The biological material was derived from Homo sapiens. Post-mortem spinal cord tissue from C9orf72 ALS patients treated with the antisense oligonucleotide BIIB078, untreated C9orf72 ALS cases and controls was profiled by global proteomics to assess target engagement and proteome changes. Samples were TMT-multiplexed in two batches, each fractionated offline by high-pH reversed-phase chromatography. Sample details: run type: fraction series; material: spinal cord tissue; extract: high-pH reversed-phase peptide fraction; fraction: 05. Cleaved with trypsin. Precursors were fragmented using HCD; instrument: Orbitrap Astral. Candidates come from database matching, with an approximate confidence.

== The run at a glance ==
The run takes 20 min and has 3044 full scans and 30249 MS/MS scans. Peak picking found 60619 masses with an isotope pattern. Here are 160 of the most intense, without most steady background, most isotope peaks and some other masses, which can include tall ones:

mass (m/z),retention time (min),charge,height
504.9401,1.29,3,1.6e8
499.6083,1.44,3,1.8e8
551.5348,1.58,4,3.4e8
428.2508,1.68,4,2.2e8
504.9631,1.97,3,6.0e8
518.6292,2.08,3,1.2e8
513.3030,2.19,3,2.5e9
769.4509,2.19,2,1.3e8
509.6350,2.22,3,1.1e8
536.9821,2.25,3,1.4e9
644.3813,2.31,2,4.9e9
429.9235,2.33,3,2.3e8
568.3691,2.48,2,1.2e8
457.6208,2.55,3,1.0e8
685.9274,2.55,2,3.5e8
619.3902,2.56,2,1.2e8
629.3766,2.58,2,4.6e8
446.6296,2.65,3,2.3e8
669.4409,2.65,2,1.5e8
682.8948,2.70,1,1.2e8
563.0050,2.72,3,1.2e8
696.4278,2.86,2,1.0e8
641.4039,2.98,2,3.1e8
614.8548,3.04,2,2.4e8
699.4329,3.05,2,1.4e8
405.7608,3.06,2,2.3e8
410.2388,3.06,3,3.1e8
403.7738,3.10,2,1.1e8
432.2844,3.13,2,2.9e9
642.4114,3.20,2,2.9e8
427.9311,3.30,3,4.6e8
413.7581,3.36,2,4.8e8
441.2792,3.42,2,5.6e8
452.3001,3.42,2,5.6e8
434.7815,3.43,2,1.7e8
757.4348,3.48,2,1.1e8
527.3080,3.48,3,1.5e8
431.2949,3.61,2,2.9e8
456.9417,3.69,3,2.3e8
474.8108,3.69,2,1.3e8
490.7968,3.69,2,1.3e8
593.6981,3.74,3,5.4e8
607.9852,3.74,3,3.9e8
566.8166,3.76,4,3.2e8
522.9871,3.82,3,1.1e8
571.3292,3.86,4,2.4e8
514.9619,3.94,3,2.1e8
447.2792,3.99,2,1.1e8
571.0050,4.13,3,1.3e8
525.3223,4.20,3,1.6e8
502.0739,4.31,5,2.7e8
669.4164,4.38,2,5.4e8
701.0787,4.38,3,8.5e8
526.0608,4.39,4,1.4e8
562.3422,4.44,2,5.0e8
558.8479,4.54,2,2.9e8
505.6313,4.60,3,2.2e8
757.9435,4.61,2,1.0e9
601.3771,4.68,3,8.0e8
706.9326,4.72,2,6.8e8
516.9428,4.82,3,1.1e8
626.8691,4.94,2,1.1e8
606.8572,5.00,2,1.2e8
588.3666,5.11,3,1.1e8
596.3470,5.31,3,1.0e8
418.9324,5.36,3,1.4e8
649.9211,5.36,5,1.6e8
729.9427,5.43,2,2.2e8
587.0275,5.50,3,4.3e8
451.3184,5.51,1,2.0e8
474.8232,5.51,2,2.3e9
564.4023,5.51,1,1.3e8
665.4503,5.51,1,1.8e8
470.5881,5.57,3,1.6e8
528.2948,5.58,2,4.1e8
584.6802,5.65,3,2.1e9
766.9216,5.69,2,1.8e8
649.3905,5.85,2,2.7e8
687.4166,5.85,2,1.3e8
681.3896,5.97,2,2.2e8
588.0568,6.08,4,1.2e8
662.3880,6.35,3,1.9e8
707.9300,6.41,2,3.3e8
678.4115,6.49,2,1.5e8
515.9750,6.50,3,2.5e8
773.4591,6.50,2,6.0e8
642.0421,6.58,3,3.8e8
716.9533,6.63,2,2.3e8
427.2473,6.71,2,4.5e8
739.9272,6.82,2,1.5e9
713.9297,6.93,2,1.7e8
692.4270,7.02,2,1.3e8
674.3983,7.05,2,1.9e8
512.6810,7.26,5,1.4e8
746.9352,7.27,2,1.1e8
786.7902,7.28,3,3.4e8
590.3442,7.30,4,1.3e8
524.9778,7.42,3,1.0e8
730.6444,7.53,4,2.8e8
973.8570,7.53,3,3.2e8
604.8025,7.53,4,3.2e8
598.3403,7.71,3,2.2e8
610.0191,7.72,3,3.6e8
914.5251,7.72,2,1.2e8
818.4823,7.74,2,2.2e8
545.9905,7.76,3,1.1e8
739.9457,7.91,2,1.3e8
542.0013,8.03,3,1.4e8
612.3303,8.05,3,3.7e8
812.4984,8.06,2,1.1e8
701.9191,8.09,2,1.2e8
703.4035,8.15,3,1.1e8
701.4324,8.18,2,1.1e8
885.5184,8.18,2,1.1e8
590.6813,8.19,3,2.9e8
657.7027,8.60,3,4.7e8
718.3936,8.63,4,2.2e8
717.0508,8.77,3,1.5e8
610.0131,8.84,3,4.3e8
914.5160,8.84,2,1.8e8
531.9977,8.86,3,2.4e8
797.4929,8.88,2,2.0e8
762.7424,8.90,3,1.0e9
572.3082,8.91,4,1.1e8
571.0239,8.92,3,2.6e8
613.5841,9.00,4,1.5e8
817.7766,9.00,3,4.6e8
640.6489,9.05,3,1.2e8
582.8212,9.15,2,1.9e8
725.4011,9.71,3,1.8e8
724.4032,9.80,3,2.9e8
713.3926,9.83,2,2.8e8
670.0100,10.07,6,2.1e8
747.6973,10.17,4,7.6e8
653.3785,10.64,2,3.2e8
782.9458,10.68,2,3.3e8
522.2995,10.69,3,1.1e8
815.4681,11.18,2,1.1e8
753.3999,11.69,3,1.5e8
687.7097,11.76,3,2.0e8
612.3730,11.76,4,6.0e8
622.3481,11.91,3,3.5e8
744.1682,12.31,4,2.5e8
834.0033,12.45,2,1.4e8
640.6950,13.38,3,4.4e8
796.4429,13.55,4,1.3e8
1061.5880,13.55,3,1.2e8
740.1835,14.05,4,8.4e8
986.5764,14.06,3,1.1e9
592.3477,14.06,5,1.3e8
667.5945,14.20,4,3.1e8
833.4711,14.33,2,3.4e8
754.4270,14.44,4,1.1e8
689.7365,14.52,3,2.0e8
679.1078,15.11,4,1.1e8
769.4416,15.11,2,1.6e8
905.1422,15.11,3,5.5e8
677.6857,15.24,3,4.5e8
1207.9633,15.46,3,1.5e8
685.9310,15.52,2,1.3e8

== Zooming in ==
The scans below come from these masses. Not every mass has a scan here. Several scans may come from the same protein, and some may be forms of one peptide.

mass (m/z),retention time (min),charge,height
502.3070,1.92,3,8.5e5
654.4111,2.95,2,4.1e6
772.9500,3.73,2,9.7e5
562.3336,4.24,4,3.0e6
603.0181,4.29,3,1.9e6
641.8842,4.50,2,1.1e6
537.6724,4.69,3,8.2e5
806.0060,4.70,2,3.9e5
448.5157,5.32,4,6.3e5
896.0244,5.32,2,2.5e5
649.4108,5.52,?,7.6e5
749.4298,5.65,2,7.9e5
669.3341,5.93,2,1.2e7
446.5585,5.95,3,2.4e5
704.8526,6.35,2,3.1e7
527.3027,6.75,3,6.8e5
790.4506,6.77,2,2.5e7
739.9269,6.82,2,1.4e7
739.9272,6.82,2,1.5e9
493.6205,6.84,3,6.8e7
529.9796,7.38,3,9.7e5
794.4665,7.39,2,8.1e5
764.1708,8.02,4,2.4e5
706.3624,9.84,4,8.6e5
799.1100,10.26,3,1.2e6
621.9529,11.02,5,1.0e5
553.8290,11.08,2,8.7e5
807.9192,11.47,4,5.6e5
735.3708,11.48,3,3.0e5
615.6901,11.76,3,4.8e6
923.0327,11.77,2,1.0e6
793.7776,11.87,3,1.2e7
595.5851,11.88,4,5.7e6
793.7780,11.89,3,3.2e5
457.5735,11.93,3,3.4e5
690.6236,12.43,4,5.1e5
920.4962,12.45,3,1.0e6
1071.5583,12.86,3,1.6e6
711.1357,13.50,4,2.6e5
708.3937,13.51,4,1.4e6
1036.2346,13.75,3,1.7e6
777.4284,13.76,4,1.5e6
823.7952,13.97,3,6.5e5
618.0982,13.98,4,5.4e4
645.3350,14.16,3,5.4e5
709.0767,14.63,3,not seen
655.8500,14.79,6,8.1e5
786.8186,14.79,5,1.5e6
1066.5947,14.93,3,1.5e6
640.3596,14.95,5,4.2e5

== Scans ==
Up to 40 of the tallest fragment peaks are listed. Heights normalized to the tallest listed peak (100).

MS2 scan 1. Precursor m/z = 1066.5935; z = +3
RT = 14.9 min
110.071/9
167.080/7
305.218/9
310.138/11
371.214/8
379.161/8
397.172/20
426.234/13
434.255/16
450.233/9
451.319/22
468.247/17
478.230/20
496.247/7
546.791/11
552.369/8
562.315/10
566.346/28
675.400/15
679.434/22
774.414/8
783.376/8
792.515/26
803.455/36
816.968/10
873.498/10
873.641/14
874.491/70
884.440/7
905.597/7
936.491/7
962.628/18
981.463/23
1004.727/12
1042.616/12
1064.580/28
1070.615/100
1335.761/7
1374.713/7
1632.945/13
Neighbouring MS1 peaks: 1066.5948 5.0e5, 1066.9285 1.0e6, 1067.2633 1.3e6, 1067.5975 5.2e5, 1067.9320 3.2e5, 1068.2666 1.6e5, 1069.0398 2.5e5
Interpreted peaks: y(1) +K[TMTpro] (451.319) | y(2) +D (566.346) | y(3) +L (679.434) | y(4) +L (792.515) | y(5) +L (905.597) | y(6) +G (962.628) | y(9) +QNM (1335.761) | y(12) +PSL (1632.945) | y(12)++ (816.968) | y(17)++ (1064.580) | b(1) +[TMTpro]-E (434.255) | b(2) +Q (562.315) | b(3) +L (675.400) | b(4) +Q (803.455) | b(5) +A (874.491) | b(7) +PV (1070.615) | a(7) (1042.616) | internal PPD (310.138) | internal PPDS (397.172) | internal PSLQ (426.234)
Putative peptide: [TMTpro]-EQLQAPVPPDSVPSLQNMGLLLDK[TMTpro] (secure, 99%)

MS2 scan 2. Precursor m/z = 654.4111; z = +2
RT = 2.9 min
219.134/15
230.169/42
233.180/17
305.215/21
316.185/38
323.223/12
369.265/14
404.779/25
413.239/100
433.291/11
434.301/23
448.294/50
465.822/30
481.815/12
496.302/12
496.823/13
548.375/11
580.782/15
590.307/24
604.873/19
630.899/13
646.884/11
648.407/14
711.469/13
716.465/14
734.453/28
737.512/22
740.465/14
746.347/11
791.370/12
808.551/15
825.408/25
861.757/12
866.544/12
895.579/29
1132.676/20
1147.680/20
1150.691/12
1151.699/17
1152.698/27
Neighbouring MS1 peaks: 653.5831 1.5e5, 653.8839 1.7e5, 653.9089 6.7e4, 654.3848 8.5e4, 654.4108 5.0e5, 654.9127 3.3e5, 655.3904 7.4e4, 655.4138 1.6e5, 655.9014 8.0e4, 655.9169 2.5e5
Interpreted peaks: y(2) +TV (219.134) | y(3) +P (316.185) | y(4) +P (413.239) | b(1) +[TMTpro]-K[TMTpro] (737.512) | b(2) +A (808.551) | b(3) +S (895.579) | b(4)++ +P (496.823) | cleaved tag (305.215)
Putative peptide: [TMTpro]-K[TMTpro]ASPPTV (probable, 95%)

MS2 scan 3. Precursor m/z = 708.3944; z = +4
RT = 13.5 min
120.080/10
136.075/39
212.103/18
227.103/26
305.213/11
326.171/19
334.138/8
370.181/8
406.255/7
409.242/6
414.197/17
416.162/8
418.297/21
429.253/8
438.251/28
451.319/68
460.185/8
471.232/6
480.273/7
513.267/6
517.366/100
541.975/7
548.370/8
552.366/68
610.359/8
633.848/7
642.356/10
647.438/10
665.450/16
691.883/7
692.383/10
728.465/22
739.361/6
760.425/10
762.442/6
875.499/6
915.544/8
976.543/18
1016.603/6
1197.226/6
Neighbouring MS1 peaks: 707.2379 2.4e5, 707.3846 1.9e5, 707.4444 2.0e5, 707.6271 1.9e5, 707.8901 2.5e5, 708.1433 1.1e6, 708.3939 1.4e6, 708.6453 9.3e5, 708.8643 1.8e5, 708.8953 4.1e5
Interpreted peaks: y(1) +K[TMTpro] (451.319) | y(2) +T (552.366) | y(3) +L (665.450) | y(5) +SY (915.544) | b(1) +[TMTpro]-L (418.297) | b(2) +V (517.366) | b(4) +PN (728.465) | b(5) +M[Oxidation] (875.499) | b(6) +T (976.543) | y(3)-H2O (647.438) | internal PN (212.103) | internal PE (227.103) | internal PEV (326.171) | internal VGEQ (414.197) | internal PNM[Oxidation]T (460.185) | immonium Y (136.075) | cleaved tag (305.213)
Putative peptide: [TMTpro]-LVPNM[Oxidation]TPEVVGEQVTSYLTK[TMTpro] as its M+1 isotope (secure, 98%)

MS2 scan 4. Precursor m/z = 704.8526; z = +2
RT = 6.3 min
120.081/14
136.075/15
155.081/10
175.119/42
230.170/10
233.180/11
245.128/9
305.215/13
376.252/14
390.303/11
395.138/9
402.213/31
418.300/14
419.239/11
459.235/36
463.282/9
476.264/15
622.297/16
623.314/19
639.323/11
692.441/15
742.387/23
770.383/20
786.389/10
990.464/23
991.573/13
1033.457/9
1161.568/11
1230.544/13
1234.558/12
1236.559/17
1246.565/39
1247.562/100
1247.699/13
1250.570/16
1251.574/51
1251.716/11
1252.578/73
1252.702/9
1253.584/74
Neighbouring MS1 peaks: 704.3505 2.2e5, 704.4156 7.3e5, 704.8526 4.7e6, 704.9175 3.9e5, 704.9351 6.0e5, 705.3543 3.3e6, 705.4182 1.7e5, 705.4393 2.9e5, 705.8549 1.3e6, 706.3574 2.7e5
Interpreted peaks: y(1) +R (175.119) | y(3) +PF (419.239) | y(4) +G (476.264) | y(5) +Y (639.323) | y(6) +F (786.389) | y(8) +SC[Carbamidomethyl] (1033.457) | b(1) +[TMTpro]-A (376.252) | b(2) +S (463.282) | b(3) +C[Carbamidomethyl] (623.314) | b(4) +F (770.383) | b(6) +YG (990.464) | y(3)-NH3 (402.213) | y(4)-NH3 (459.235) | y(5)-NH3 (622.297) | a(4) (742.387) | internal SC[Carbamidomethyl]F (395.138) | immonium F (120.081) | immonium Y (136.075) | cleaved tag (305.215)
Putative peptide: [TMTpro]-ASC[Carbamidomethyl]FYGPFR (secure, 99%)

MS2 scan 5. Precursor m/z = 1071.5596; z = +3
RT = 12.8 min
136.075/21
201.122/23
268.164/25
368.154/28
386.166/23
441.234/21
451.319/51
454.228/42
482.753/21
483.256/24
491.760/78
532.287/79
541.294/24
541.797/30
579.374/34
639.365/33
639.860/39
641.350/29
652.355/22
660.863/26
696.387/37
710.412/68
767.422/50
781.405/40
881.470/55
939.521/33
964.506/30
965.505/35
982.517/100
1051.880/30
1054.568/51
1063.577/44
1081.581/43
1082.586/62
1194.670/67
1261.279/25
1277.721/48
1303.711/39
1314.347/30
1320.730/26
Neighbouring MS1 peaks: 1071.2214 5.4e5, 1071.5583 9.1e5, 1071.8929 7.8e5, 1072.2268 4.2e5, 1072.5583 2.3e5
Interpreted peaks: y(1) +K[TMTpro] (451.319) | y(2) +Q (579.374) | y(3) +M (710.412) | b(3) +[TMTpro]-DLY (696.387) | b(4) +A (767.422) | b(5) +N (881.470) | b(6) +T (982.517) | b(7) +V (1081.581) | b(8) +L (1194.670) | b(6)-H2O (964.506) | b(6)-NH3 (965.505) | b(7)-H2O (1063.577) | b(10)-H2O (1320.730) | internal TV (201.122) | internal PGI (268.164) | internal PGIAD (454.228) | immonium Y (136.075)
Putative peptide: [TMTpro]-DLYANTVLSGGSTM[Oxidation]YPGIADRMQK[TMTpro] (favoured, 75%); or [TMTpro]-DLYANTVLSGGSTMYPGIADRM[Oxidation]QK[TMTpro] (outside chance, 10%)
The peaks do not settle the modification site.

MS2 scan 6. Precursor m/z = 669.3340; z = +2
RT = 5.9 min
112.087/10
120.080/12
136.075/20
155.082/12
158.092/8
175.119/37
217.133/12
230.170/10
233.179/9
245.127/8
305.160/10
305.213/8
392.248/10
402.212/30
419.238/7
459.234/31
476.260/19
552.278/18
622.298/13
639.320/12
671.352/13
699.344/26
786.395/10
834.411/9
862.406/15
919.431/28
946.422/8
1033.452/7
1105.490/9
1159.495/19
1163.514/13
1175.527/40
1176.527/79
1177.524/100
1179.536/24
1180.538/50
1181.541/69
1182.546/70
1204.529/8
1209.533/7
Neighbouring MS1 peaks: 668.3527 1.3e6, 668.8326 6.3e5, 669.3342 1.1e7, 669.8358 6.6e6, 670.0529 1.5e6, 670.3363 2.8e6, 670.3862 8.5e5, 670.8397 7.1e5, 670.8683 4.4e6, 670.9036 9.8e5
Relative to scan 4, this peptide measures about 71.04 Da lighter. Recurring here: scan 4's y(1), y(3), y(4), y(5) and y(6). Shifted by that mass: scan 4's b(2) to 392.248 (b(1) here), b(3) to 552.278 (b(2) here), b(4) to 699.344 (b(3) here), b(6) to 919.431 (b(5) here).
Interpreted peaks: y(1) +R (175.119) | y(3) +PF (419.238) | y(4) +G (476.260) | y(5) +Y (639.320) | y(6) +F (786.395) | y(7) +C[Carbamidomethyl] (946.422) | b(1) +[TMTpro]-S (392.248) | b(2) +C[Carbamidomethyl] (552.278) | b(3) +F (699.344) | b(4) +Y (862.406) | b(5) +G (919.431) | y(1)-NH3 (158.092) | y(2)-NH3 (305.160) | y(3)-NH3 (402.212) | y(4)-NH3 (459.234) | y(5)-NH3 (622.298) | a(3) (671.352) | a(4) (834.411) | immonium R-NH3 (112.087) | immonium F (120.080) | immonium Y (136.075) | cleaved tag (305.213)
Putative peptide: [TMTpro]-SC[Carbamidomethyl]FYGPFR (secure, 99%)

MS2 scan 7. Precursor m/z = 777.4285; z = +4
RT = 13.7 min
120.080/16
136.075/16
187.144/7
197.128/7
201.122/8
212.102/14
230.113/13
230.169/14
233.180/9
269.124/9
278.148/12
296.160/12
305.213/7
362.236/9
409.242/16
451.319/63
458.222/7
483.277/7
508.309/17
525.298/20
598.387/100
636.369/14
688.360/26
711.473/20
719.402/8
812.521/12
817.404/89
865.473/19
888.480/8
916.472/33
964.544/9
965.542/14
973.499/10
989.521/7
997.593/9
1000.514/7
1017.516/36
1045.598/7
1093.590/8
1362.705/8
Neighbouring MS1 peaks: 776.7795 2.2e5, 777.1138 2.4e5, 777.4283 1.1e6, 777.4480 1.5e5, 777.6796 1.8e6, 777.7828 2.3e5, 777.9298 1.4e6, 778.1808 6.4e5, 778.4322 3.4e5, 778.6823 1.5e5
Interpreted peaks: y(1) +K[TMTpro] (451.319) | y(2) +F (598.387) | y(3) +L (711.473) | y(4) +T (812.521) | y(7) +GGA (997.593) | y(17)++ (1045.598) | b(1) +[TMTpro]-G (362.236) | b(2) +Y (525.298) | b(3) +Y (688.360) | b(4) +E (817.404) | b(5) +V (916.472) | b(6) +T (1017.516) | y(11)-NH3++ (719.402) | a(5) (888.480) | a(6) (989.521) | internal VT (201.122) | internal QT-H2O (212.102) | internal QT (230.113) | internal TPP-H2O (278.148) | internal TPP (296.160) | internal PPTL (409.242) | internal TQVE (458.222) | internal PPTLV (508.309) | internal PPTLVQ (636.369) | immonium F (120.080) | immonium Y (136.075) | cleaved tag (305.213)
Putative peptide: [TMTpro]-GYYEVTPPTLVQTQVEGGATLFK[TMTpro] (secure, 99%)

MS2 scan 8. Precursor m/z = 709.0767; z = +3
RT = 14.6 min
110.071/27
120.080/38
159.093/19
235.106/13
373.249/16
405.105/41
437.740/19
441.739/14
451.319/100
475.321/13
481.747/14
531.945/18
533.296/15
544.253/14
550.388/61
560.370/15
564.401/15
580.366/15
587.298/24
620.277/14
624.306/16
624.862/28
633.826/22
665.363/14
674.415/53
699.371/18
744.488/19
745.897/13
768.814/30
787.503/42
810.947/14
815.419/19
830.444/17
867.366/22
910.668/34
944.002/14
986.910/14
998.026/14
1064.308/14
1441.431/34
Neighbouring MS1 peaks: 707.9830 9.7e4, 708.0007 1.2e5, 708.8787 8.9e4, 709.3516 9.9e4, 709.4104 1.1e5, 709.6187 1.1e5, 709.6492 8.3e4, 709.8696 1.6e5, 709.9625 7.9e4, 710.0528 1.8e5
Interpreted peaks: y(1) +K[TMTpro] (451.319) | y(2) +V (550.388) | b(2) +[TMTpro]-VA (475.321) | b(4) +QA (674.415) | b(5) +L (787.503) | internal C[Carbamidomethyl]ED (405.105)
Putative peptide: [TMTpro]-VAQALC[Carbamidomethyl]EDLSALVK[TMTpro] (probable, 90%)

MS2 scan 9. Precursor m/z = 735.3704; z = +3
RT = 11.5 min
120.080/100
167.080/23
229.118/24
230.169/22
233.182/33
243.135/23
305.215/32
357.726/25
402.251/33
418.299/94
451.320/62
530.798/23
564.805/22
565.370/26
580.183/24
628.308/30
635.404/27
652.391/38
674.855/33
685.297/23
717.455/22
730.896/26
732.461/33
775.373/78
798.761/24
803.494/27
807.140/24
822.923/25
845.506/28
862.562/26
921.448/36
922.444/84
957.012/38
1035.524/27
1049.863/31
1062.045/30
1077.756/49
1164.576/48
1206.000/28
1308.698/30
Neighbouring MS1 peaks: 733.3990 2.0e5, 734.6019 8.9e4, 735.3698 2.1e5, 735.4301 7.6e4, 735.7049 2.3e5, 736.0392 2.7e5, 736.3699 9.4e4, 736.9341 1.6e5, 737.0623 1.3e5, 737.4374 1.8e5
Interpreted peaks: y(1) +K[TMTpro] (451.320) | y(2) +N (565.370) | y(3) +S (652.391) | b(2) +[TMTpro]-C[Carbamidomethyl]Y (628.308) | b(3) +F (775.373) | b(4) +F (922.444) | b(5) +I (1035.524) | b(6) +E (1164.576) | immonium F (120.080) | cleaved tag (305.215)
Putative peptide: [TMTpro]-C[Carbamidomethyl]YFFIEVEC[Carbamidomethyl]SNK[TMTpro] (secure, 99%)

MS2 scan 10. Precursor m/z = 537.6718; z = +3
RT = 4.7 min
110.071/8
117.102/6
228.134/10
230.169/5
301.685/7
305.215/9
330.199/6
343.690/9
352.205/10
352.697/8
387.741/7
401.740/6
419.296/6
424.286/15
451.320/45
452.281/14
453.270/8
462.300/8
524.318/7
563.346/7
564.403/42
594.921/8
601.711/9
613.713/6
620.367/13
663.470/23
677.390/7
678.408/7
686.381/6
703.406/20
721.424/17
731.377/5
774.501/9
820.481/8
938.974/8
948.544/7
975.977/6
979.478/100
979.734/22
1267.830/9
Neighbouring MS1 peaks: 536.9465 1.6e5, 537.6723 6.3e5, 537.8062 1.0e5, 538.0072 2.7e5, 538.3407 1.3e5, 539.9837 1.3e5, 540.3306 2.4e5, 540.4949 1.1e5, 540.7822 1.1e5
Interpreted peaks: y(1) +K[TMTpro] (451.320) | y(2) +L (564.403) | y(3) +V (663.470) | b(1) +[TMTpro]-R[Deamidated] (462.300) | b(2) +T (563.346) | b(3) +G (620.367) | b(4) +T (721.424) | b(5) +V (820.481) | b(6) +Q (948.544) | y(4)-NH3 (774.501) | b(3)-H2O++ (301.685) | b(4)-H2O (703.406) | b(4)-H2O++ (352.205) | b(4)-NH3++ (352.697) | b(5)-H2O++ (401.740) | internal VQ (228.134) | cleaved tag (305.215)
Putative peptide: [TMTpro]-R[Deamidated]TGTVQVLK[TMTpro] (probable, 90%)

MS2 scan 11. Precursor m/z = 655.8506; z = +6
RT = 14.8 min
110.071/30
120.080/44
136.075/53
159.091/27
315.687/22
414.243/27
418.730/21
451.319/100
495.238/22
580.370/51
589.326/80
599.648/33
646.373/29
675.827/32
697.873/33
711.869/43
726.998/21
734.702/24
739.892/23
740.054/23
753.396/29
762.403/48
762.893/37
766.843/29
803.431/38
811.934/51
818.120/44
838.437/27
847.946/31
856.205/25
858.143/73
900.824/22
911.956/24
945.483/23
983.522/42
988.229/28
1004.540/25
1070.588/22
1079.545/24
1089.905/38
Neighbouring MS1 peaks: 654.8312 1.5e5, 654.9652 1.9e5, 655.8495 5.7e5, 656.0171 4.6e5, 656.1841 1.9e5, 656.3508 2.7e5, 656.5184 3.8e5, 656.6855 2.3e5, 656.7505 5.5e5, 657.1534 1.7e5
Interpreted peaks: y(1) +K[TMTpro] (451.319) | y(2) +E (580.370) | b(4)++ (418.730) | b(7)++ +LID (589.326) | b(9)++ +MN (711.869) | b(10)++ +T (762.403) | b(11)++ +V (811.934) | b(15)++ (1004.540) | b(10)-H2O++ (753.396) | b(11)-NH3++ (803.431) | b(12)-H2O++ (838.437) | immonium H (110.071) | immonium F (120.080) | immonium Y (136.075)
Putative peptide: [TMTpro]-YRPDLIDMNTVAVQSNLANLEHAFYVAEK[TMTpro] (probable, 90%)

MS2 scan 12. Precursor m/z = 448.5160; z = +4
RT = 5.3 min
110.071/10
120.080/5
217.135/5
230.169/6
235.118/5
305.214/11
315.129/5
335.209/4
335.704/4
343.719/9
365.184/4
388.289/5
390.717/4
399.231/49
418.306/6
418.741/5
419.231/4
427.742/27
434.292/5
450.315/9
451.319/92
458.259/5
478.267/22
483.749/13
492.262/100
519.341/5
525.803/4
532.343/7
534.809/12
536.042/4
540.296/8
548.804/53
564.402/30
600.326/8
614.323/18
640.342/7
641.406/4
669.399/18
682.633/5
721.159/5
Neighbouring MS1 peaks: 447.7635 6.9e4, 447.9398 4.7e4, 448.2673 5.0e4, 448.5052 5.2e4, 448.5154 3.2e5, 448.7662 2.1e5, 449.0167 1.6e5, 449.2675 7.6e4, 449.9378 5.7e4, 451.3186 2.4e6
Interpreted peaks: y(1) +K[TMTpro] (451.319) | y(2) +L (564.402) | b(2) +[TMTpro]-LN (532.343) | b(3) +H (669.399) | b(4)++ +Q (399.231) | b(5)++ +G (427.742) | b(6)++ +E (492.262) | b(7)++ +L (548.804) | b(8)++ +M (614.323) | y(1)-NH3 (434.292) | b(4)-NH3++ (390.717) | b(5)-H2O++ (418.741) | b(5)-NH3++ (419.231) | b(6)-NH3++ (483.749) | b(7)-NH3++ (540.296) | a(3) (641.406) | internal QGE (315.129) | immonium H (110.071) | cleaved tag (305.214)
Putative peptide: [TMTpro]-LNHQGELMLK[TMTpro] (secure, 99%)

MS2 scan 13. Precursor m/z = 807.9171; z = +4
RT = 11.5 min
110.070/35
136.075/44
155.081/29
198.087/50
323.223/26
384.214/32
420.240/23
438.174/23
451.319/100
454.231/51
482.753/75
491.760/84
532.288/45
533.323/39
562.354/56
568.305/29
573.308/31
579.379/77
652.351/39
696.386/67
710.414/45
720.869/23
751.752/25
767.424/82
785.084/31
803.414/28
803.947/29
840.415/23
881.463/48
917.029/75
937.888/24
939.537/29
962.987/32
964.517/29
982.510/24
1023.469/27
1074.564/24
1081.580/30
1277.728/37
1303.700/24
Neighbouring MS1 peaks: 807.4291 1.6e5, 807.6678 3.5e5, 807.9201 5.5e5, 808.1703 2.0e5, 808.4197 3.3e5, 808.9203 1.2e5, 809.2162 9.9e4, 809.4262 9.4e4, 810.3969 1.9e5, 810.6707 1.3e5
Interpreted peaks: y(1) +K[TMTpro] (451.319) | y(2) +Q (579.379) | b(1) +[TMTpro]-D (420.240) | b(2) +L (533.323) | b(3) +Y (696.386) | b(4) +A (767.424) | b(5) +N (881.463) | b(6) +T (982.510) | b(7) +V (1081.580) | y(2)-NH3 (562.354) | parent-H2O++++ (803.414) | internal PGIAD (454.231) | immonium Y (136.075)
Putative peptide: [TMTpro]-DLYANTVLSGGSTM[Oxidation]YPGIADRM[Oxidation]QK[TMTpro] (favoured, 75%); or [TMTpro]-DLYANTVLSGGSTM[Oxidation]YP[Oxidation]GIADRMQK[TMTpro] (outside chance, 15%)
The peaks do not settle the modification site.

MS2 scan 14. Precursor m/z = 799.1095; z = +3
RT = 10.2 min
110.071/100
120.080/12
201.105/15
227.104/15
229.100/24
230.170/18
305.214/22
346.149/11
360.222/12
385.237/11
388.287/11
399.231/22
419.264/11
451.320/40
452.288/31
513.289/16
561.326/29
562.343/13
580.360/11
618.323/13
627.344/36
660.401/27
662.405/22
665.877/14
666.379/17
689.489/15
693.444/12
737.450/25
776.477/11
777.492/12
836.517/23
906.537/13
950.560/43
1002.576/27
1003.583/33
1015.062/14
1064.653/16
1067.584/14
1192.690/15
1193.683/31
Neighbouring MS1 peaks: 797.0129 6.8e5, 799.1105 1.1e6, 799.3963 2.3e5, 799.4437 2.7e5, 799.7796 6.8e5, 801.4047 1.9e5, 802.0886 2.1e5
Interpreted peaks: y(1) +K[TMTpro] (451.320) | y(2) +E (580.360) | y(3) +L (693.444) | b(1) +[TMTpro]-F (452.288) | b(4) +LTA (737.450) | b(5) +V (836.517) | b(6) +N (950.560) | b(8) +LE (1192.690) | y(2)-H2O (562.343) | y(4)-CH4SO (776.477) | y(6)-CH4SO (1002.576) | immonium H (110.071) | immonium F (120.080) | cleaved tag (305.214) | y(6)-CH4SO M+1 (1003.583)
Putative peptide: [TMTpro]-FLTAVNLEHPEM[Oxidation]LEK[TMTpro] (secure, 99%)

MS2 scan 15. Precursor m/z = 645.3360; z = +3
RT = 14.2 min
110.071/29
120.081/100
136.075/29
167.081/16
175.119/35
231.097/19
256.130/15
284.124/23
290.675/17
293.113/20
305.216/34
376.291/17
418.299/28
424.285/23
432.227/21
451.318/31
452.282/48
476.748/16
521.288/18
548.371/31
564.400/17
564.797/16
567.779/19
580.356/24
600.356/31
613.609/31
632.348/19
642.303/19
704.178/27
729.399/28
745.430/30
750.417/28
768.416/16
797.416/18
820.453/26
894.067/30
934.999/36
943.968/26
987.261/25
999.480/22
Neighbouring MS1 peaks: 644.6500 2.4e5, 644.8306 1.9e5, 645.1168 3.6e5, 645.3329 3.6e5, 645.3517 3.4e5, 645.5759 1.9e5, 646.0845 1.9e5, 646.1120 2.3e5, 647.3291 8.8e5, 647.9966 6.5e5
Interpreted peaks: y(1) +R (175.119) | y(5) (632.348) | y(6) +L (745.430) | b(1) +[TMTpro]-F (452.282) | b(4) +QST (768.416) | a(1) (424.285) | immonium F (120.081) | immonium Y (136.075)
Putative peptide: [TMTpro]-FQSTYEELTGWLR (probable, 90%)

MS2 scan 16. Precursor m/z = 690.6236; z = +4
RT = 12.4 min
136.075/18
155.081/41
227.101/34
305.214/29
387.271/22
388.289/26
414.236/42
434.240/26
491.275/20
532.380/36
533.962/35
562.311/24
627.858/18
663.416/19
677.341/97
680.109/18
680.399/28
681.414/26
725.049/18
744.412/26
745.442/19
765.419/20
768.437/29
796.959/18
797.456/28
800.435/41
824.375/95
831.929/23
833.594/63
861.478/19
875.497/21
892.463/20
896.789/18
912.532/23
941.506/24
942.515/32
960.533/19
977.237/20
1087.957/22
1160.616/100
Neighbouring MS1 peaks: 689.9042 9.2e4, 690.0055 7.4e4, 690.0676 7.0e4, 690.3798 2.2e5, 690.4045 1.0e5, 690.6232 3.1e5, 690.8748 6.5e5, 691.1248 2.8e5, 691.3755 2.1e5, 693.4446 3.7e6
Interpreted peaks: y(3) +IVR (387.271) | y(7) (875.497) | y(10) +PGM (1160.616) | y(11)++ +K[TMTpro] (796.959) | b(2) +[TMTpro]-EG (491.275) | b(3) +A (562.311) | b(4) +D (677.341) | b(5) +M[Oxidation] (824.375) | b(9)++ (800.435) | internal MVK[TMTpro] (663.416) | immonium Y (136.075) | cleaved tag (305.214) | y(11)++ M+1 (797.456)
Putative peptide: [TMTpro]-EGADM[Oxidation]LMVK[TMTpro]PGMPYLDIVR (probable, 90%)

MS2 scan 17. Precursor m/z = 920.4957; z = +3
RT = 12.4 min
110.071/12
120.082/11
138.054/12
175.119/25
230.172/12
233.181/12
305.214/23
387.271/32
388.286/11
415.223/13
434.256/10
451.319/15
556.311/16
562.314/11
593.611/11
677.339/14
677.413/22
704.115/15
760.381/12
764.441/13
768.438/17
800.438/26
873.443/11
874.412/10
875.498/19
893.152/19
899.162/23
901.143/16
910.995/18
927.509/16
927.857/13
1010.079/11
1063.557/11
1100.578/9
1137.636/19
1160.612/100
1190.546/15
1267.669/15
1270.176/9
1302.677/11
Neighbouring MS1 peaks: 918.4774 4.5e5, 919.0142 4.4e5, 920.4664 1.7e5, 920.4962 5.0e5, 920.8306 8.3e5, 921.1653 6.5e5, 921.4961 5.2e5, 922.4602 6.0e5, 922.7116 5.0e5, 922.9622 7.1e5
Interpreted peaks: y(1) +R (175.119) | y(3) +IV (387.271) | y(7) (875.498) | y(9) +GM (1063.557) | y(10) +P (1160.612) | b(1) +[TMTpro]-E (434.256) | b(3) +GA (562.314) | b(4) +D (677.339) | b(9)++ (800.438) | b(5)-CH4SO (760.381) | parent-CH4SO+++ (899.162) | cleaved tag (305.214)
Putative peptide: [TMTpro]-EGADM[Oxidation]LMVK[TMTpro]PGMPYLDIVR (uncertain, 50%); or [TMTpro]-EGADMLM[Oxidation]VK[TMTpro]PGMPYLDIVR (uncertain, 40%)
The peaks do not settle the modification site.

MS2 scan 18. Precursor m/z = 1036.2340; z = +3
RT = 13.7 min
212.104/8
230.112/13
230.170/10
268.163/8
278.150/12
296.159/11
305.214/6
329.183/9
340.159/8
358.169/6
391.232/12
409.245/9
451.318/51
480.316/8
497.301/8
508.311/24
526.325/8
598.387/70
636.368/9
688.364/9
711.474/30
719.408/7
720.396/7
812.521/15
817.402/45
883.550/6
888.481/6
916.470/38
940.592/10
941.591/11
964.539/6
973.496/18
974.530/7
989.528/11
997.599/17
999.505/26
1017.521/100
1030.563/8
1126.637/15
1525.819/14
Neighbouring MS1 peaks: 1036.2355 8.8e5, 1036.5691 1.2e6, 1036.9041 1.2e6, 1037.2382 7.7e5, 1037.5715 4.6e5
Same neutral mass as scan 7, in a different charge state and at about the same time. Shared peaks include scan 7's b(4), b(5), b(6), y(1), y(2), y(3), y(4) and y(7).
Interpreted peaks: y(1) +K[TMTpro] (451.318) | y(2) +F (598.387) | y(3) +L (711.474) | y(4) +T (812.521) | y(5) +A (883.550) | y(6) +G (940.592) | y(7) +G (997.599) | y(8) +E (1126.637) | b(3) +[TMTpro]-GYY (688.364) | b(4) +E (817.402) | b(5) +V (916.470) | b(6) +T (1017.521) | y(11)-NH3++ (719.408) | b(6)-H2O (999.505) | a(2) (497.301) | a(5) (888.481) | a(6) (989.528) | parent-NH3+++ (1030.563) | internal QT-H2O (212.104) | internal QT (230.112) | internal TPP-H2O (278.150) | internal TPP (296.159) | internal VQT (329.183) | internal QTQ-H2O (340.159) | internal QTQ (358.169) | internal PPTL (409.245) | internal PPTLV (508.311) | internal PPTLVQ (636.368) | cleaved tag (305.214) | y(6) M+1 (941.591)
Putative peptide: [TMTpro]-GYYEVTPPTLVQTQVEGGATLFK[TMTpro] (secure, 99%)

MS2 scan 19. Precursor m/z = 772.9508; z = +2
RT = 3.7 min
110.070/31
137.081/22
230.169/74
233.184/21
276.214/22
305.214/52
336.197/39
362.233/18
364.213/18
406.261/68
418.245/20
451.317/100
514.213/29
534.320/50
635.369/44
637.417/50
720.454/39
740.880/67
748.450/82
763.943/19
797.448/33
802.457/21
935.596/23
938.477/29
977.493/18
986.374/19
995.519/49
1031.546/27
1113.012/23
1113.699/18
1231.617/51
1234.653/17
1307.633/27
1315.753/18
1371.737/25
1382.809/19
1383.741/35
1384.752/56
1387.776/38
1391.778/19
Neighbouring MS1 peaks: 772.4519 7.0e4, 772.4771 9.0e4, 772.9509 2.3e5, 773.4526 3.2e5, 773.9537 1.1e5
Interpreted peaks: y(1) +K[TMTpro] (451.317) | y(3) +SV (637.417) | y(4) +C[Carbamidomethyl] (797.448) | b(1) +[TMTpro]-T (406.261) | b(2) +Q (534.320) | b(3) +T (635.369) | b(4) +L (748.450) | b(6) +C[Carbamidomethyl]S (995.519) | b(6)-H2O (977.493) | a(4) (720.454) | parent-H2O++ (763.943) | cleaved tag (305.214)
Putative peptide: [TMTpro]-TQTLC[Carbamidomethyl]SVK[TMTpro] (secure, 99%)

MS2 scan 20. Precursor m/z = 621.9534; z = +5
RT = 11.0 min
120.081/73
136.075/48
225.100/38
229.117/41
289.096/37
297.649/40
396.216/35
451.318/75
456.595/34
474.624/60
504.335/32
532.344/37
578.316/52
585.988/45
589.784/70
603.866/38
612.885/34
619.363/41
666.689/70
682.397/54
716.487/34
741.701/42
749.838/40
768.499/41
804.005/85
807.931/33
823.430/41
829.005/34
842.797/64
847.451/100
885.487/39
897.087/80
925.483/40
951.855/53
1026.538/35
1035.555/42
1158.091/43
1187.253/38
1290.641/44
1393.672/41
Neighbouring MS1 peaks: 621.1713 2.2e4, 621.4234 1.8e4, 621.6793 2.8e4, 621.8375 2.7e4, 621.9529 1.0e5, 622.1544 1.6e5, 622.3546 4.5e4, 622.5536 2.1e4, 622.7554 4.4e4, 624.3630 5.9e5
Interpreted peaks: y(1) +K[TMTpro] (451.318) | y(15)++ (1035.555) | b(6)++ (612.885) | b(10)++ (885.487) | b(6)-H2O++ (603.866) | b(13)-NH3++ (1026.538) | immonium F (120.081)
Putative peptide: [TMTpro]-K[TMTpro]EAVTSC[Carbamidomethyl]QEQLDAFQVLVK[TMTpro] (uncertain, 60%); or none of these (uncertain, 40%)

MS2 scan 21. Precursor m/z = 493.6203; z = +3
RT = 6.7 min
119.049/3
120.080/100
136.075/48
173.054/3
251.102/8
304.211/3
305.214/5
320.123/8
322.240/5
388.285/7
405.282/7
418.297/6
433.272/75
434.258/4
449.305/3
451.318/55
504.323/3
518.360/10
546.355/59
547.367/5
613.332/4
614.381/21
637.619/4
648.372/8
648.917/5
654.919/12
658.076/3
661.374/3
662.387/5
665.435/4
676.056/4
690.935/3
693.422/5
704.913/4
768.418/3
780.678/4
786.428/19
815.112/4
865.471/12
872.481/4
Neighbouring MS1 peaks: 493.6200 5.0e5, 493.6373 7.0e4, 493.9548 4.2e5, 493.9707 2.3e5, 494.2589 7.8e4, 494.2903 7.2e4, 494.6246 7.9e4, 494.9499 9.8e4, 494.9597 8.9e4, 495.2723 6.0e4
Interpreted peaks: y(1) +K[TMTpro] (451.318) | y(2) +Y (614.381) | y(4) +GD (786.428) | b(1) +[TMTpro]-Q (433.272) | b(2) +I (546.355) | b(3) +F (693.422) | b(5) +GD (865.471) | y(4)-H2O (768.418) | a(2) (518.360) | internal GD (173.054) | internal FGD (320.123) | immonium F (120.080) | immonium Y (136.075) | cleaved tag (305.214)
Putative peptide: [TMTpro]-QIFGDYK[TMTpro] (secure, 98%)

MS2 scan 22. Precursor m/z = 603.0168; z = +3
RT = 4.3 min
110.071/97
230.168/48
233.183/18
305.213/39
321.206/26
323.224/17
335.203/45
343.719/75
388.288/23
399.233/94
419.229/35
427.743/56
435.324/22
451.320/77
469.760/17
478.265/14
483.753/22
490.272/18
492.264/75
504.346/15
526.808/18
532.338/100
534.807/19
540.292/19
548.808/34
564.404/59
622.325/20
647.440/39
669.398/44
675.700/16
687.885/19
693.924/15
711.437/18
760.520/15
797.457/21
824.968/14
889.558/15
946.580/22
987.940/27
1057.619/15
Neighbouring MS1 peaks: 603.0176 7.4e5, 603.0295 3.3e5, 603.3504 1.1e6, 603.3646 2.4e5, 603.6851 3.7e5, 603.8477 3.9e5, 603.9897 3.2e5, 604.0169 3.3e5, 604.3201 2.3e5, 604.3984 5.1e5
Relative to scan 12, the neutral mass is about 15.99 Da heavier. The peaks in common include that scan's b(2), b(3), b(4)++, b(5)++, b(6)++, b(7)++, y(1) and y(2). Moved by the same mass, divided by the ion's charge: scan 12's b(8)++ to 622.325.
Interpreted peaks: y(1) +K[TMTpro] (451.320) | y(2) +L (564.404) | y(3) +M[Oxidation] (711.437) | b(2) +[TMTpro]-LN (532.338) | b(3) +H (669.398) | b(3)++ (335.203) | b(4) +Q (797.457) | b(4)++ (399.233) | b(5)++ +G (427.743) | b(6)++ +E (492.264) | b(7)++ +L (548.808) | b(8)++ +M[Oxidation] (622.325) | y(3)-CH4SO (647.440) | y(4)-CH4SO (760.520) | y(6)-CH4SO (946.580) | b(5)-NH3++ (419.229) | b(6)-NH3++ (483.753) | b(7)-NH3++ (540.292) | a(2) (504.346) | immonium H (110.071) | cleaved tag (305.213)
Putative peptide: [TMTpro]-LNHQGELM[Oxidation]LK[TMTpro] (secure, 99%)

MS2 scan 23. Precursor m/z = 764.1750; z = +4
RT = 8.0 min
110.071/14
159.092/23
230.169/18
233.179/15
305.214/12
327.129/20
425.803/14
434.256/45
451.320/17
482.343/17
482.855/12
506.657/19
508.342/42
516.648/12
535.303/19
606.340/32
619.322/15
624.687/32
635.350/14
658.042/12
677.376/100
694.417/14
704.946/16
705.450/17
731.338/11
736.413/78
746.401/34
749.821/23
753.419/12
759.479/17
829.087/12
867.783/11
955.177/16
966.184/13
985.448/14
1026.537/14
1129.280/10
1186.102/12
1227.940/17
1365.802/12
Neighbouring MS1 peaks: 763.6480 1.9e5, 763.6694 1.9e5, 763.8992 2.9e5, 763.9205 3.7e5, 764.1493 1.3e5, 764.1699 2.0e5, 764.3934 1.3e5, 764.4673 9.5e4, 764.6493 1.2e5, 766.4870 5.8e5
Interpreted peaks: y(1) +K[TMTpro] (451.320) | y(2) +G (508.342) | y(3) +W (694.417) | b(2)++ +[TMTpro]-IK[TMTpro] (425.803) | b(3)++ +L (482.343) | b(7)++ (704.946) | b(11)+++ (624.687) | b(17)+++ (867.783) | internal PND (327.129) | immonium H (110.071) | immonium W (159.092) | cleaved tag (305.214) | b(7)++ M+1 (705.450)
Putative peptide: [TMTpro]-IK[TMTpro]LPQGYHPNDVEEEWGK[TMTpro] as its M+2 isotope (probable, 85%); or none of these (outside chance, 15%)

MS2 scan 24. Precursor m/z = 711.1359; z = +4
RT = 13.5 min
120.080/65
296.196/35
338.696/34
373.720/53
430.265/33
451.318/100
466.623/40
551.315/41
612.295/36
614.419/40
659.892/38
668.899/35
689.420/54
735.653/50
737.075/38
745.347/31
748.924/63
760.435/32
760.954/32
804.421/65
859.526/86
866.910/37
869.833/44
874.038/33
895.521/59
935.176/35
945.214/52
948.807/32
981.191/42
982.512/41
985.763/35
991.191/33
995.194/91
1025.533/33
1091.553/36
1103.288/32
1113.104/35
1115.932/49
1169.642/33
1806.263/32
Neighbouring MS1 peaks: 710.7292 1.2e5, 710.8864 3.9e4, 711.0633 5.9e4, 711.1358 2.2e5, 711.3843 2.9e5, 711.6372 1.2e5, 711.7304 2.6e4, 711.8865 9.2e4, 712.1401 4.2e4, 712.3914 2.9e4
Interpreted peaks: y(1) +K[TMTpro] (451.318) | b(4) (689.420) | b(6) +GL (859.526)
Putative peptide: [TMTpro]-EALAGLLVTYPNSQEAENWK[TMTpro] (uncertain, 60%); or none of these (uncertain, 40%)

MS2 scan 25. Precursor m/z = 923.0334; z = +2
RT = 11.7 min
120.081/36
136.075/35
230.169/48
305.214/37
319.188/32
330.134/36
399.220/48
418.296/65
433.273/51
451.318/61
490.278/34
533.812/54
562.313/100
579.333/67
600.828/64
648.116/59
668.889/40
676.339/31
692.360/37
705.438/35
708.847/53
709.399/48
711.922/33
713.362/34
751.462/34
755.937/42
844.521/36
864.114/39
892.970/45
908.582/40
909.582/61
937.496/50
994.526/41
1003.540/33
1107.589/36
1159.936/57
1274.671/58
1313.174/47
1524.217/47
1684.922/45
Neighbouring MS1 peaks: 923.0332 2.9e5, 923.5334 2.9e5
Interpreted peaks: y(1) +K[TMTpro] (451.318) | y(6) (908.582) | b(1) +[TMTpro]-Q (433.273) | b(2) +E (562.313) | b(5) +FID (937.496) | b(6) +G (994.526) | b(7) +I (1107.589) | b(3)-NH3 (692.360) | immonium F (120.081) | cleaved tag (305.214)
Putative peptide: [TMTpro]-QEFIDGILSSK[TMTpro] (secure, 99%)

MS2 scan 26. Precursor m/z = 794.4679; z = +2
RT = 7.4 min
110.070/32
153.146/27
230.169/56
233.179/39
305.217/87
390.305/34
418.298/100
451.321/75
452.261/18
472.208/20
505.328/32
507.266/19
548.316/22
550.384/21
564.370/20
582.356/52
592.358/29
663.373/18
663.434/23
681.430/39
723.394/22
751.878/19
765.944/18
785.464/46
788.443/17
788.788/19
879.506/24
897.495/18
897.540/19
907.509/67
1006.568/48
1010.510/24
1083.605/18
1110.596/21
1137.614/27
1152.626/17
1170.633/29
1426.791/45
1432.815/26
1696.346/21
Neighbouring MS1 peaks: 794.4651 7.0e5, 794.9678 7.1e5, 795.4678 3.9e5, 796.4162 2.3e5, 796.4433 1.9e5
Interpreted peaks: y(1) +K[TMTpro] (451.321) | y(2) +M (582.356) | y(3) +V (681.430) | y(5) +SE (897.495) | y(7) +SV (1083.605) | y(8) +S (1170.633) | b(1) +[TMTpro]-I (418.298) | b(2) +S (505.328) | b(3) +S (592.358) | b(6) +VSE (907.509) | b(7) +V (1006.568) | b(8) +M (1137.614) | y(5)-H2O (879.506) | y(8)-H2O (1152.626) | a(1) (390.305) | a(3) (564.370) | parent-H2O++ (785.464) | cleaved tag (305.217)
Putative peptide: [TMTpro]-ISSVSEVMK[TMTpro] (secure, 99%)

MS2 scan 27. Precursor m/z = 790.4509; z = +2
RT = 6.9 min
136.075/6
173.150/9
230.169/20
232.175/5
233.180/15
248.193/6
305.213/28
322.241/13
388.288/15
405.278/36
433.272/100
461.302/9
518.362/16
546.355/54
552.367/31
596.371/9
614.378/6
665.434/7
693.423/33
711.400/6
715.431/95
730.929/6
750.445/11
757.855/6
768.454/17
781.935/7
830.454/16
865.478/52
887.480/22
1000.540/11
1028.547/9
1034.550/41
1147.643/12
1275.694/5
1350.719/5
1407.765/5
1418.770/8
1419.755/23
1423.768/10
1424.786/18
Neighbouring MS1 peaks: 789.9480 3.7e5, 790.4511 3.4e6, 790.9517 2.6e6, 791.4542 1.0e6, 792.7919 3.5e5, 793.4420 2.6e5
Compared with scan 21, the neutral mass is about 101.05 Da heavier. The peaks in common include scan 21's b(1), b(2), b(3) and b(5). Moved by the same mass: that scan's y(1) to 552.367 (y(2) here), y(2) to 715.431 (y(3) here), y(4) to 887.480 (y(5) here).
Interpreted peaks: y(2) +K[TMTpro]T (552.367) | y(3) +Y (715.431) | y(4) +D (830.454) | y(5) +G (887.480) | y(6) +F (1034.550) | y(7) +I (1147.643) | b(1) +[TMTpro]-Q (433.272) | b(2) +I (546.355) | b(3) +F (693.423) | b(4) +G (750.445) | b(5) +D (865.478) | b(6) +Y (1028.547) | b(7)++ +K[TMTpro] (730.929) | a(1) (405.278) | a(2) (518.362) | a(3) (665.434) | a(6) (1000.540) | parent-NH3++ (781.935) | internal YK[TMTpro] (596.371) | internal DYK[TMTpro] (711.400) | immonium Y (136.075) | cleaved tag (305.213)
Putative peptide: [TMTpro]-QIFGDYK[TMTpro]T (secure, 99%)

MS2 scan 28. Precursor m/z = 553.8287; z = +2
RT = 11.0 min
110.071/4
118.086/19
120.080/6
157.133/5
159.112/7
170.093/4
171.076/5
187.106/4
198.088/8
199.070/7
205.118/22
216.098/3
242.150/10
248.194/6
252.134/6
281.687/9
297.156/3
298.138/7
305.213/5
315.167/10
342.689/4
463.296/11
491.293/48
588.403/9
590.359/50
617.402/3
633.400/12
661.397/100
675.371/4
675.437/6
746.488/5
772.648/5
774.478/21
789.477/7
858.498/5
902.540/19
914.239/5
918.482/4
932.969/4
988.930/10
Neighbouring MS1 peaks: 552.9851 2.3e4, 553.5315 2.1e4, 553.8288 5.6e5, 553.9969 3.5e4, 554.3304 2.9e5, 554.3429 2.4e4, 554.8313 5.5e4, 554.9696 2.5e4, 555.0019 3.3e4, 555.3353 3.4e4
Interpreted peaks: y(1) +V (118.086) | y(2) +S (205.118) | b(1) +[TMTpro]-W (491.293) | b(2) +V (590.359) | b(3) +A (661.397) | b(4) +I (774.478) | b(5) +Q (902.540) | y(2)-H2O (187.106) | y(3)-H2O (315.167) | a(1) (463.296) | a(3) (633.400) | a(4) (746.488) | internal QS-H2O (198.088) | internal QS (216.098) | internal IQ (242.150) | cleaved tag (305.213)
Putative peptide: [TMTpro]-WVAIQSV (secure, 99%)

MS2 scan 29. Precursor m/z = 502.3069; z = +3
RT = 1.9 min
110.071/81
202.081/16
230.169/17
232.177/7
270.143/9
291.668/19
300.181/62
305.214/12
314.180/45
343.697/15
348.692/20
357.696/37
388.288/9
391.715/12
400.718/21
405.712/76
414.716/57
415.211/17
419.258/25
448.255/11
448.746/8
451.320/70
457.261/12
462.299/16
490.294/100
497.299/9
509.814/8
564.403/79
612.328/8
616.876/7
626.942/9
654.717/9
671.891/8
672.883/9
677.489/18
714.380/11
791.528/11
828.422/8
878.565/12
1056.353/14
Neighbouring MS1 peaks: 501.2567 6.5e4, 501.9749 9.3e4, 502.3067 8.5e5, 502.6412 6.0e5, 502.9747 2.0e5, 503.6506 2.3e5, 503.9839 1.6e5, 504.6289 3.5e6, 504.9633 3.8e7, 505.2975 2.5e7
Interpreted peaks: y(1) +K[TMTpro] (451.320) | y(2) +L (564.403) | y(3) +I (677.489) | y(4) +N (791.528) | y(5) +S (878.565) | b(1) +[TMTpro]-N (419.258) | b(2) +A (490.294) | b(3)++ +H (314.180) | b(4) +S (714.380) | b(4)++ (357.696) | b(5) +N (828.422) | b(5)++ (414.716) | b(4)-H2O++ (348.692) | b(5)-H2O++ (405.712) | a(2) (462.299) | internal SN (202.081) | immonium H (110.071) | cleaved tag (305.214)
Putative peptide: [TMTpro]-NAHSNILK[TMTpro] (secure, 99%)

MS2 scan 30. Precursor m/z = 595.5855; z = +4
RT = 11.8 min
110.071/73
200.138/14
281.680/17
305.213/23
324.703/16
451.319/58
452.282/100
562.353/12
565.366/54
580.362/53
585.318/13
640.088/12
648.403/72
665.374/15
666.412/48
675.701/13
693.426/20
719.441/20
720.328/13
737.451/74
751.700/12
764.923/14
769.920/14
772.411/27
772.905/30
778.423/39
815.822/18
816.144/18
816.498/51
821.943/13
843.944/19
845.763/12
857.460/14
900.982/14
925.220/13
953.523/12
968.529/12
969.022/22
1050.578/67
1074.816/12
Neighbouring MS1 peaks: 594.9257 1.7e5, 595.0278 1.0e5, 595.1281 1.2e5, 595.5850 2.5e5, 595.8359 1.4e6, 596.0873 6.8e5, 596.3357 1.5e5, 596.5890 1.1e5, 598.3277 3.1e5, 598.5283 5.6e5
Against scan 14, the neutral mass is about 15.99 Da lighter. The peaks in common include scan 14's b(1), b(4), y(1) and y(2).
Interpreted peaks: y(1) +K[TMTpro] (451.319) | y(2) +E (580.362) | y(5) +EML (953.523) | y(6) +P (1050.578) | y(10)++ (772.411) | y(11)++ +V (821.943) | y(12)++ +A (857.460) | b(1) +[TMTpro]-F (452.282) | b(2) +L (565.366) | b(3) +T (666.412) | b(4) +A (737.451) | b(9)++ (665.374) | b(11)++ +PE (778.423) | b(12)++ +M (843.944) | y(2)-H2O (562.353) | y(2)-H2O++ (281.680) | y(7)-H2O++ (585.318) | b(3)-H2O (648.403) | b(4)-H2O (719.441) | immonium H (110.071) | cleaved tag (305.213) | y(10)++ M+1 (772.905)
Putative peptide: [TMTpro]-FLTAVNLEHPEMLEK[TMTpro] (secure, 99%)

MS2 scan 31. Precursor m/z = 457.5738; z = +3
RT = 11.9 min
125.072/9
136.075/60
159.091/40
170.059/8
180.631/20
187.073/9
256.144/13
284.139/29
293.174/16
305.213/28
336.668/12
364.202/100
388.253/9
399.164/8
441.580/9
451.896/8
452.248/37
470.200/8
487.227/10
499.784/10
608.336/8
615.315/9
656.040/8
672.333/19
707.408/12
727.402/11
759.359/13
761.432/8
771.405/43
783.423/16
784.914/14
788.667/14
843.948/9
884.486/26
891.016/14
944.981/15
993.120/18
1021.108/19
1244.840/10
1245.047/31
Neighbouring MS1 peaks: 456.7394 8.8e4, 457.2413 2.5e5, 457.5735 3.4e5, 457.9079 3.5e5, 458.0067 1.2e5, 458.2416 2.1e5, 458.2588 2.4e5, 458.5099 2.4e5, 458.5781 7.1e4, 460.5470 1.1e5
Interpreted peaks: y(4) (487.227) | b(1) +[TMTpro]-M[Oxidation] (452.248) | b(2) +Y (615.315) | b(3) +G (672.333) | b(4) +V (771.405) | b(5) +L (884.486) | y(2)-NH3 (187.073) | y(4)-NH3 (470.200) | b(3)-CH4SO (608.336) | b(4)-CH4SO (707.408) | parent-NH3+++ (451.896) | immonium Y (136.075) | immonium W (159.091) | cleaved tag (305.213)
Putative peptide: [TMTpro]-M[Oxidation]YGVLPWNA (secure, 99%)

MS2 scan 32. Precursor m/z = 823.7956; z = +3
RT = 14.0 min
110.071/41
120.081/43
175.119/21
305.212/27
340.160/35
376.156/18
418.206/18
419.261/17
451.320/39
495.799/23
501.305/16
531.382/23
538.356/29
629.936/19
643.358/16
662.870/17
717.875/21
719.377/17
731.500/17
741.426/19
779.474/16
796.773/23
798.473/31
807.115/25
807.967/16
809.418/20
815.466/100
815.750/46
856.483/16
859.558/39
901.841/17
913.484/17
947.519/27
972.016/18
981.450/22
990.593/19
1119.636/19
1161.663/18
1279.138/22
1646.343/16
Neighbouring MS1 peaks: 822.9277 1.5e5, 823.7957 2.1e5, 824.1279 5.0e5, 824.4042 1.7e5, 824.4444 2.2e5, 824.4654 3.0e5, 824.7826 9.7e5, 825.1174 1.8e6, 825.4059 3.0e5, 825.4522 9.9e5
Interpreted peaks: y(1) +K[TMTpro] (451.320) | y(2) +S (538.356) | b(2) +[TMTpro]-LI (531.382) | b(4) +SL (731.500) | b(5) +Q (859.558) | b(6) +M (990.593) | b(7) +E (1119.636) | cleaved tag (305.212)
Putative peptide: [TMTpro]-LISLQMETTGLIDPDSK[TMTpro] (probable, 90%)

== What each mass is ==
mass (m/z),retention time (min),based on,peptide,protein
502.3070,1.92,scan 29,[TMTpro]-NAHSNILK[TMTpro],IMMT
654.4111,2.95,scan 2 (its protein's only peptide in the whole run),[TMTpro]-K[TMTpro]ASPPTV,NPEPPS (rests on one peptide)
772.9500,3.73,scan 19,[TMTpro]-TQTLC[Carbamidomethyl]SVK[TMTpro],MACF1
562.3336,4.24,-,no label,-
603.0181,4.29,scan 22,[TMTpro]-LNHQGELM[Oxidation]LK[TMTpro],MACF1
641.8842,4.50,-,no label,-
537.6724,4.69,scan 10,[TMTpro]-R[Deamidated]TGTVQVLK[TMTpro],MACF1
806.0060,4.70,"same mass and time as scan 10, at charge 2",[TMTpro]-R[Deamidated]TGTVQVLK[TMTpro],MACF1
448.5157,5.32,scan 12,[TMTpro]-LNHQGELMLK[TMTpro],MACF1
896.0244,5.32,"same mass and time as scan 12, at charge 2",[TMTpro]-LNHQGELMLK[TMTpro],MACF1
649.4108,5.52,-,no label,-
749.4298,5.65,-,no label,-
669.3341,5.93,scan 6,[TMTpro]-SC[Carbamidomethyl]FYGPFR,ALAD
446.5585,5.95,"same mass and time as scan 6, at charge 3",[TMTpro]-SC[Carbamidomethyl]FYGPFR,ALAD
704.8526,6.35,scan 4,[TMTpro]-ASC[Carbamidomethyl]FYGPFR,ALAD
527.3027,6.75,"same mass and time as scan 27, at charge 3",[TMTpro]-QIFGDYK[TMTpro]T,PLP1
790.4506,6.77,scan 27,[TMTpro]-QIFGDYK[TMTpro]T,PLP1
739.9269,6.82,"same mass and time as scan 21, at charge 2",[TMTpro]-QIFGDYK[TMTpro],PLP1
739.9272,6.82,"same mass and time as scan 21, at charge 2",[TMTpro]-QIFGDYK[TMTpro],PLP1
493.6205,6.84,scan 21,[TMTpro]-QIFGDYK[TMTpro],PLP1
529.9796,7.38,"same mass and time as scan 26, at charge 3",[TMTpro]-ISSVSEVMK[TMTpro],IMMT
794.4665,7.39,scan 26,[TMTpro]-ISSVSEVMK[TMTpro],IMMT
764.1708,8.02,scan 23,[TMTpro]-IK[TMTpro]LPQGYHPNDVEEEWGK[TMTpro] as its M+2 isotope,MACF1
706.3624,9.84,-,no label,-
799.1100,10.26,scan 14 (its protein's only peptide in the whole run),[TMTpro]-FLTAVNLEHPEM[Oxidation]LEK[TMTpro],GSTK1 (rests on one peptide)
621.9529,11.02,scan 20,[TMTpro]-K[TMTpro]EAVTSC[Carbamidomethyl]QEQLDAFQVLVK[TMTpro] (uncertain),"DST, if the peptide is right"
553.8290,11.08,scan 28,[TMTpro]-WVAIQSV,CNDP2
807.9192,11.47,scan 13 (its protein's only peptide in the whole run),[TMTpro]-DLYANTVLSGGSTM[Oxidation]YPGIADRM[Oxidation]QK[TMTpro] (site uncertain),ACTBL2 (rests on one peptide)
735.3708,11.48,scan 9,[TMTpro]-C[Carbamidomethyl]YFFIEVEC[Carbamidomethyl]SNK[TMTpro],CNDP2
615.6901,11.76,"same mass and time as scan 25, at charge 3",[TMTpro]-QEFIDGILSSK[TMTpro],DST
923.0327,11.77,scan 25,[TMTpro]-QEFIDGILSSK[TMTpro],DST
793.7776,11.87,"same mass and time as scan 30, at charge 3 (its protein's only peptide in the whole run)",[TMTpro]-FLTAVNLEHPEMLEK[TMTpro],GSTK1 (rests on one peptide)
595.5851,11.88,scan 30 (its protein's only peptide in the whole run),[TMTpro]-FLTAVNLEHPEMLEK[TMTpro],GSTK1 (rests on one peptide)
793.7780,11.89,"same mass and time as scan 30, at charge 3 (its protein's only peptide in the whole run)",[TMTpro]-FLTAVNLEHPEMLEK[TMTpro],GSTK1 (rests on one peptide)
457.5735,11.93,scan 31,[TMTpro]-M[Oxidation]YGVLPWNA,PLP1
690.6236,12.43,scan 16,[TMTpro]-EGADM[Oxidation]LMVK[TMTpro]PGMPYLDIVR,ALAD
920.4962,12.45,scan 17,[TMTpro]-EGADM[Oxidation]LMVK[TMTpro]PGMPYLDIVR (site uncertain),ALAD
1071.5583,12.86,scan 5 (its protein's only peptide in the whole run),[TMTpro]-DLYANTVLSGGSTM[Oxidation]YPGIADRMQK[TMTpro] (site uncertain),ACTBL2 (rests on one peptide)
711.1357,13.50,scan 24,[TMTpro]-EALAGLLVTYPNSQEAENWK[TMTpro] (uncertain),"MACF1, if the peptide is right"
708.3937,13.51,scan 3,[TMTpro]-LVPNM[Oxidation]TPEVVGEQVTSYLTK[TMTpro] as its M+1 isotope,CNDP2
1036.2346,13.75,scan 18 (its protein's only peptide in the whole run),[TMTpro]-GYYEVTPPTLVQTQVEGGATLFK[TMTpro],NARS1 (rests on one peptide)
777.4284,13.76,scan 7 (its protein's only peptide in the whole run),[TMTpro]-GYYEVTPPTLVQTQVEGGATLFK[TMTpro],NARS1 (rests on one peptide)
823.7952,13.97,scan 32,[TMTpro]-LISLQMETTGLIDPDSK[TMTpro],MACF1
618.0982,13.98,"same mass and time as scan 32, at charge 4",[TMTpro]-LISLQMETTGLIDPDSK[TMTpro],MACF1
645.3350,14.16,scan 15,[TMTpro]-FQSTYEELTGWLR,MACF1
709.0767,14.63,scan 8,[TMTpro]-VAQALC[Carbamidomethyl]EDLSALVK[TMTpro],DST
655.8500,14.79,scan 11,[TMTpro]-YRPDLIDMNTVAVQSNLANLEHAFYVAEK[TMTpro],DST
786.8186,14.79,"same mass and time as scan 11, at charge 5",[TMTpro]-YRPDLIDMNTVAVQSNLANLEHAFYVAEK[TMTpro],DST
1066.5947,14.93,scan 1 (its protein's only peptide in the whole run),[TMTpro]-EQLQAPVPPDSVPSLQNMGLLLDK[TMTpro],PBXIP1 (rests on one peptide)
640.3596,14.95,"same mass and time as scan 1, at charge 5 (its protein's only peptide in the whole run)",[TMTpro]-EQLQAPVPPDSVPSLQNMGLLLDK[TMTpro],PBXIP1 (rests on one peptide)

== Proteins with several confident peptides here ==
- Scans 3, 9 and 28: 3 peptides of Cytosolic non-specific dipeptidase (CNDP2, Q96KP4). These scans cover residues 25-31, 214-225 and 344-363 of its 475 residues.
- Scans 4, 6, 16 and 17: 3 peptides of Delta-aminolevulinic acid dehydratase (ALAD, P13716). These scans cover residues 201-209 and 244-262 of its 330 residues.
- Scans 8, 11 and 25: 3 peptides of Dystonin (DST, Q03001). These scans cover residues 193-221, 4795-4808 and 7220-7230 of its 7570 residues. Scan 20 may belong here too.
- Scans 10, 12, 15, 19, 22, 23 and 32: 6 peptides of Microtubule-actin cross-linking factor 1, isoforms 1/2/3/4/5 (MACF1, Q9UPN3). These scans cover residues 390-407, 2383-2390, 2464-2480, 5567-5579, 6173-6182 and 6714-6722 of its 7388 residues. Scan 24 may belong here too.
- Scans 21, 27 and 31: 3 peptides of Myelin proteolipid protein (PLP1, P60201). These scans cover residues 99-106 and 206-214 of its 277 residues.
- Scans 26 and 29: 2 peptides of MICOS complex subunit MIC60 (IMMT, Q16891). These scans cover residues 111-119 and 250-257 of its 758 residues.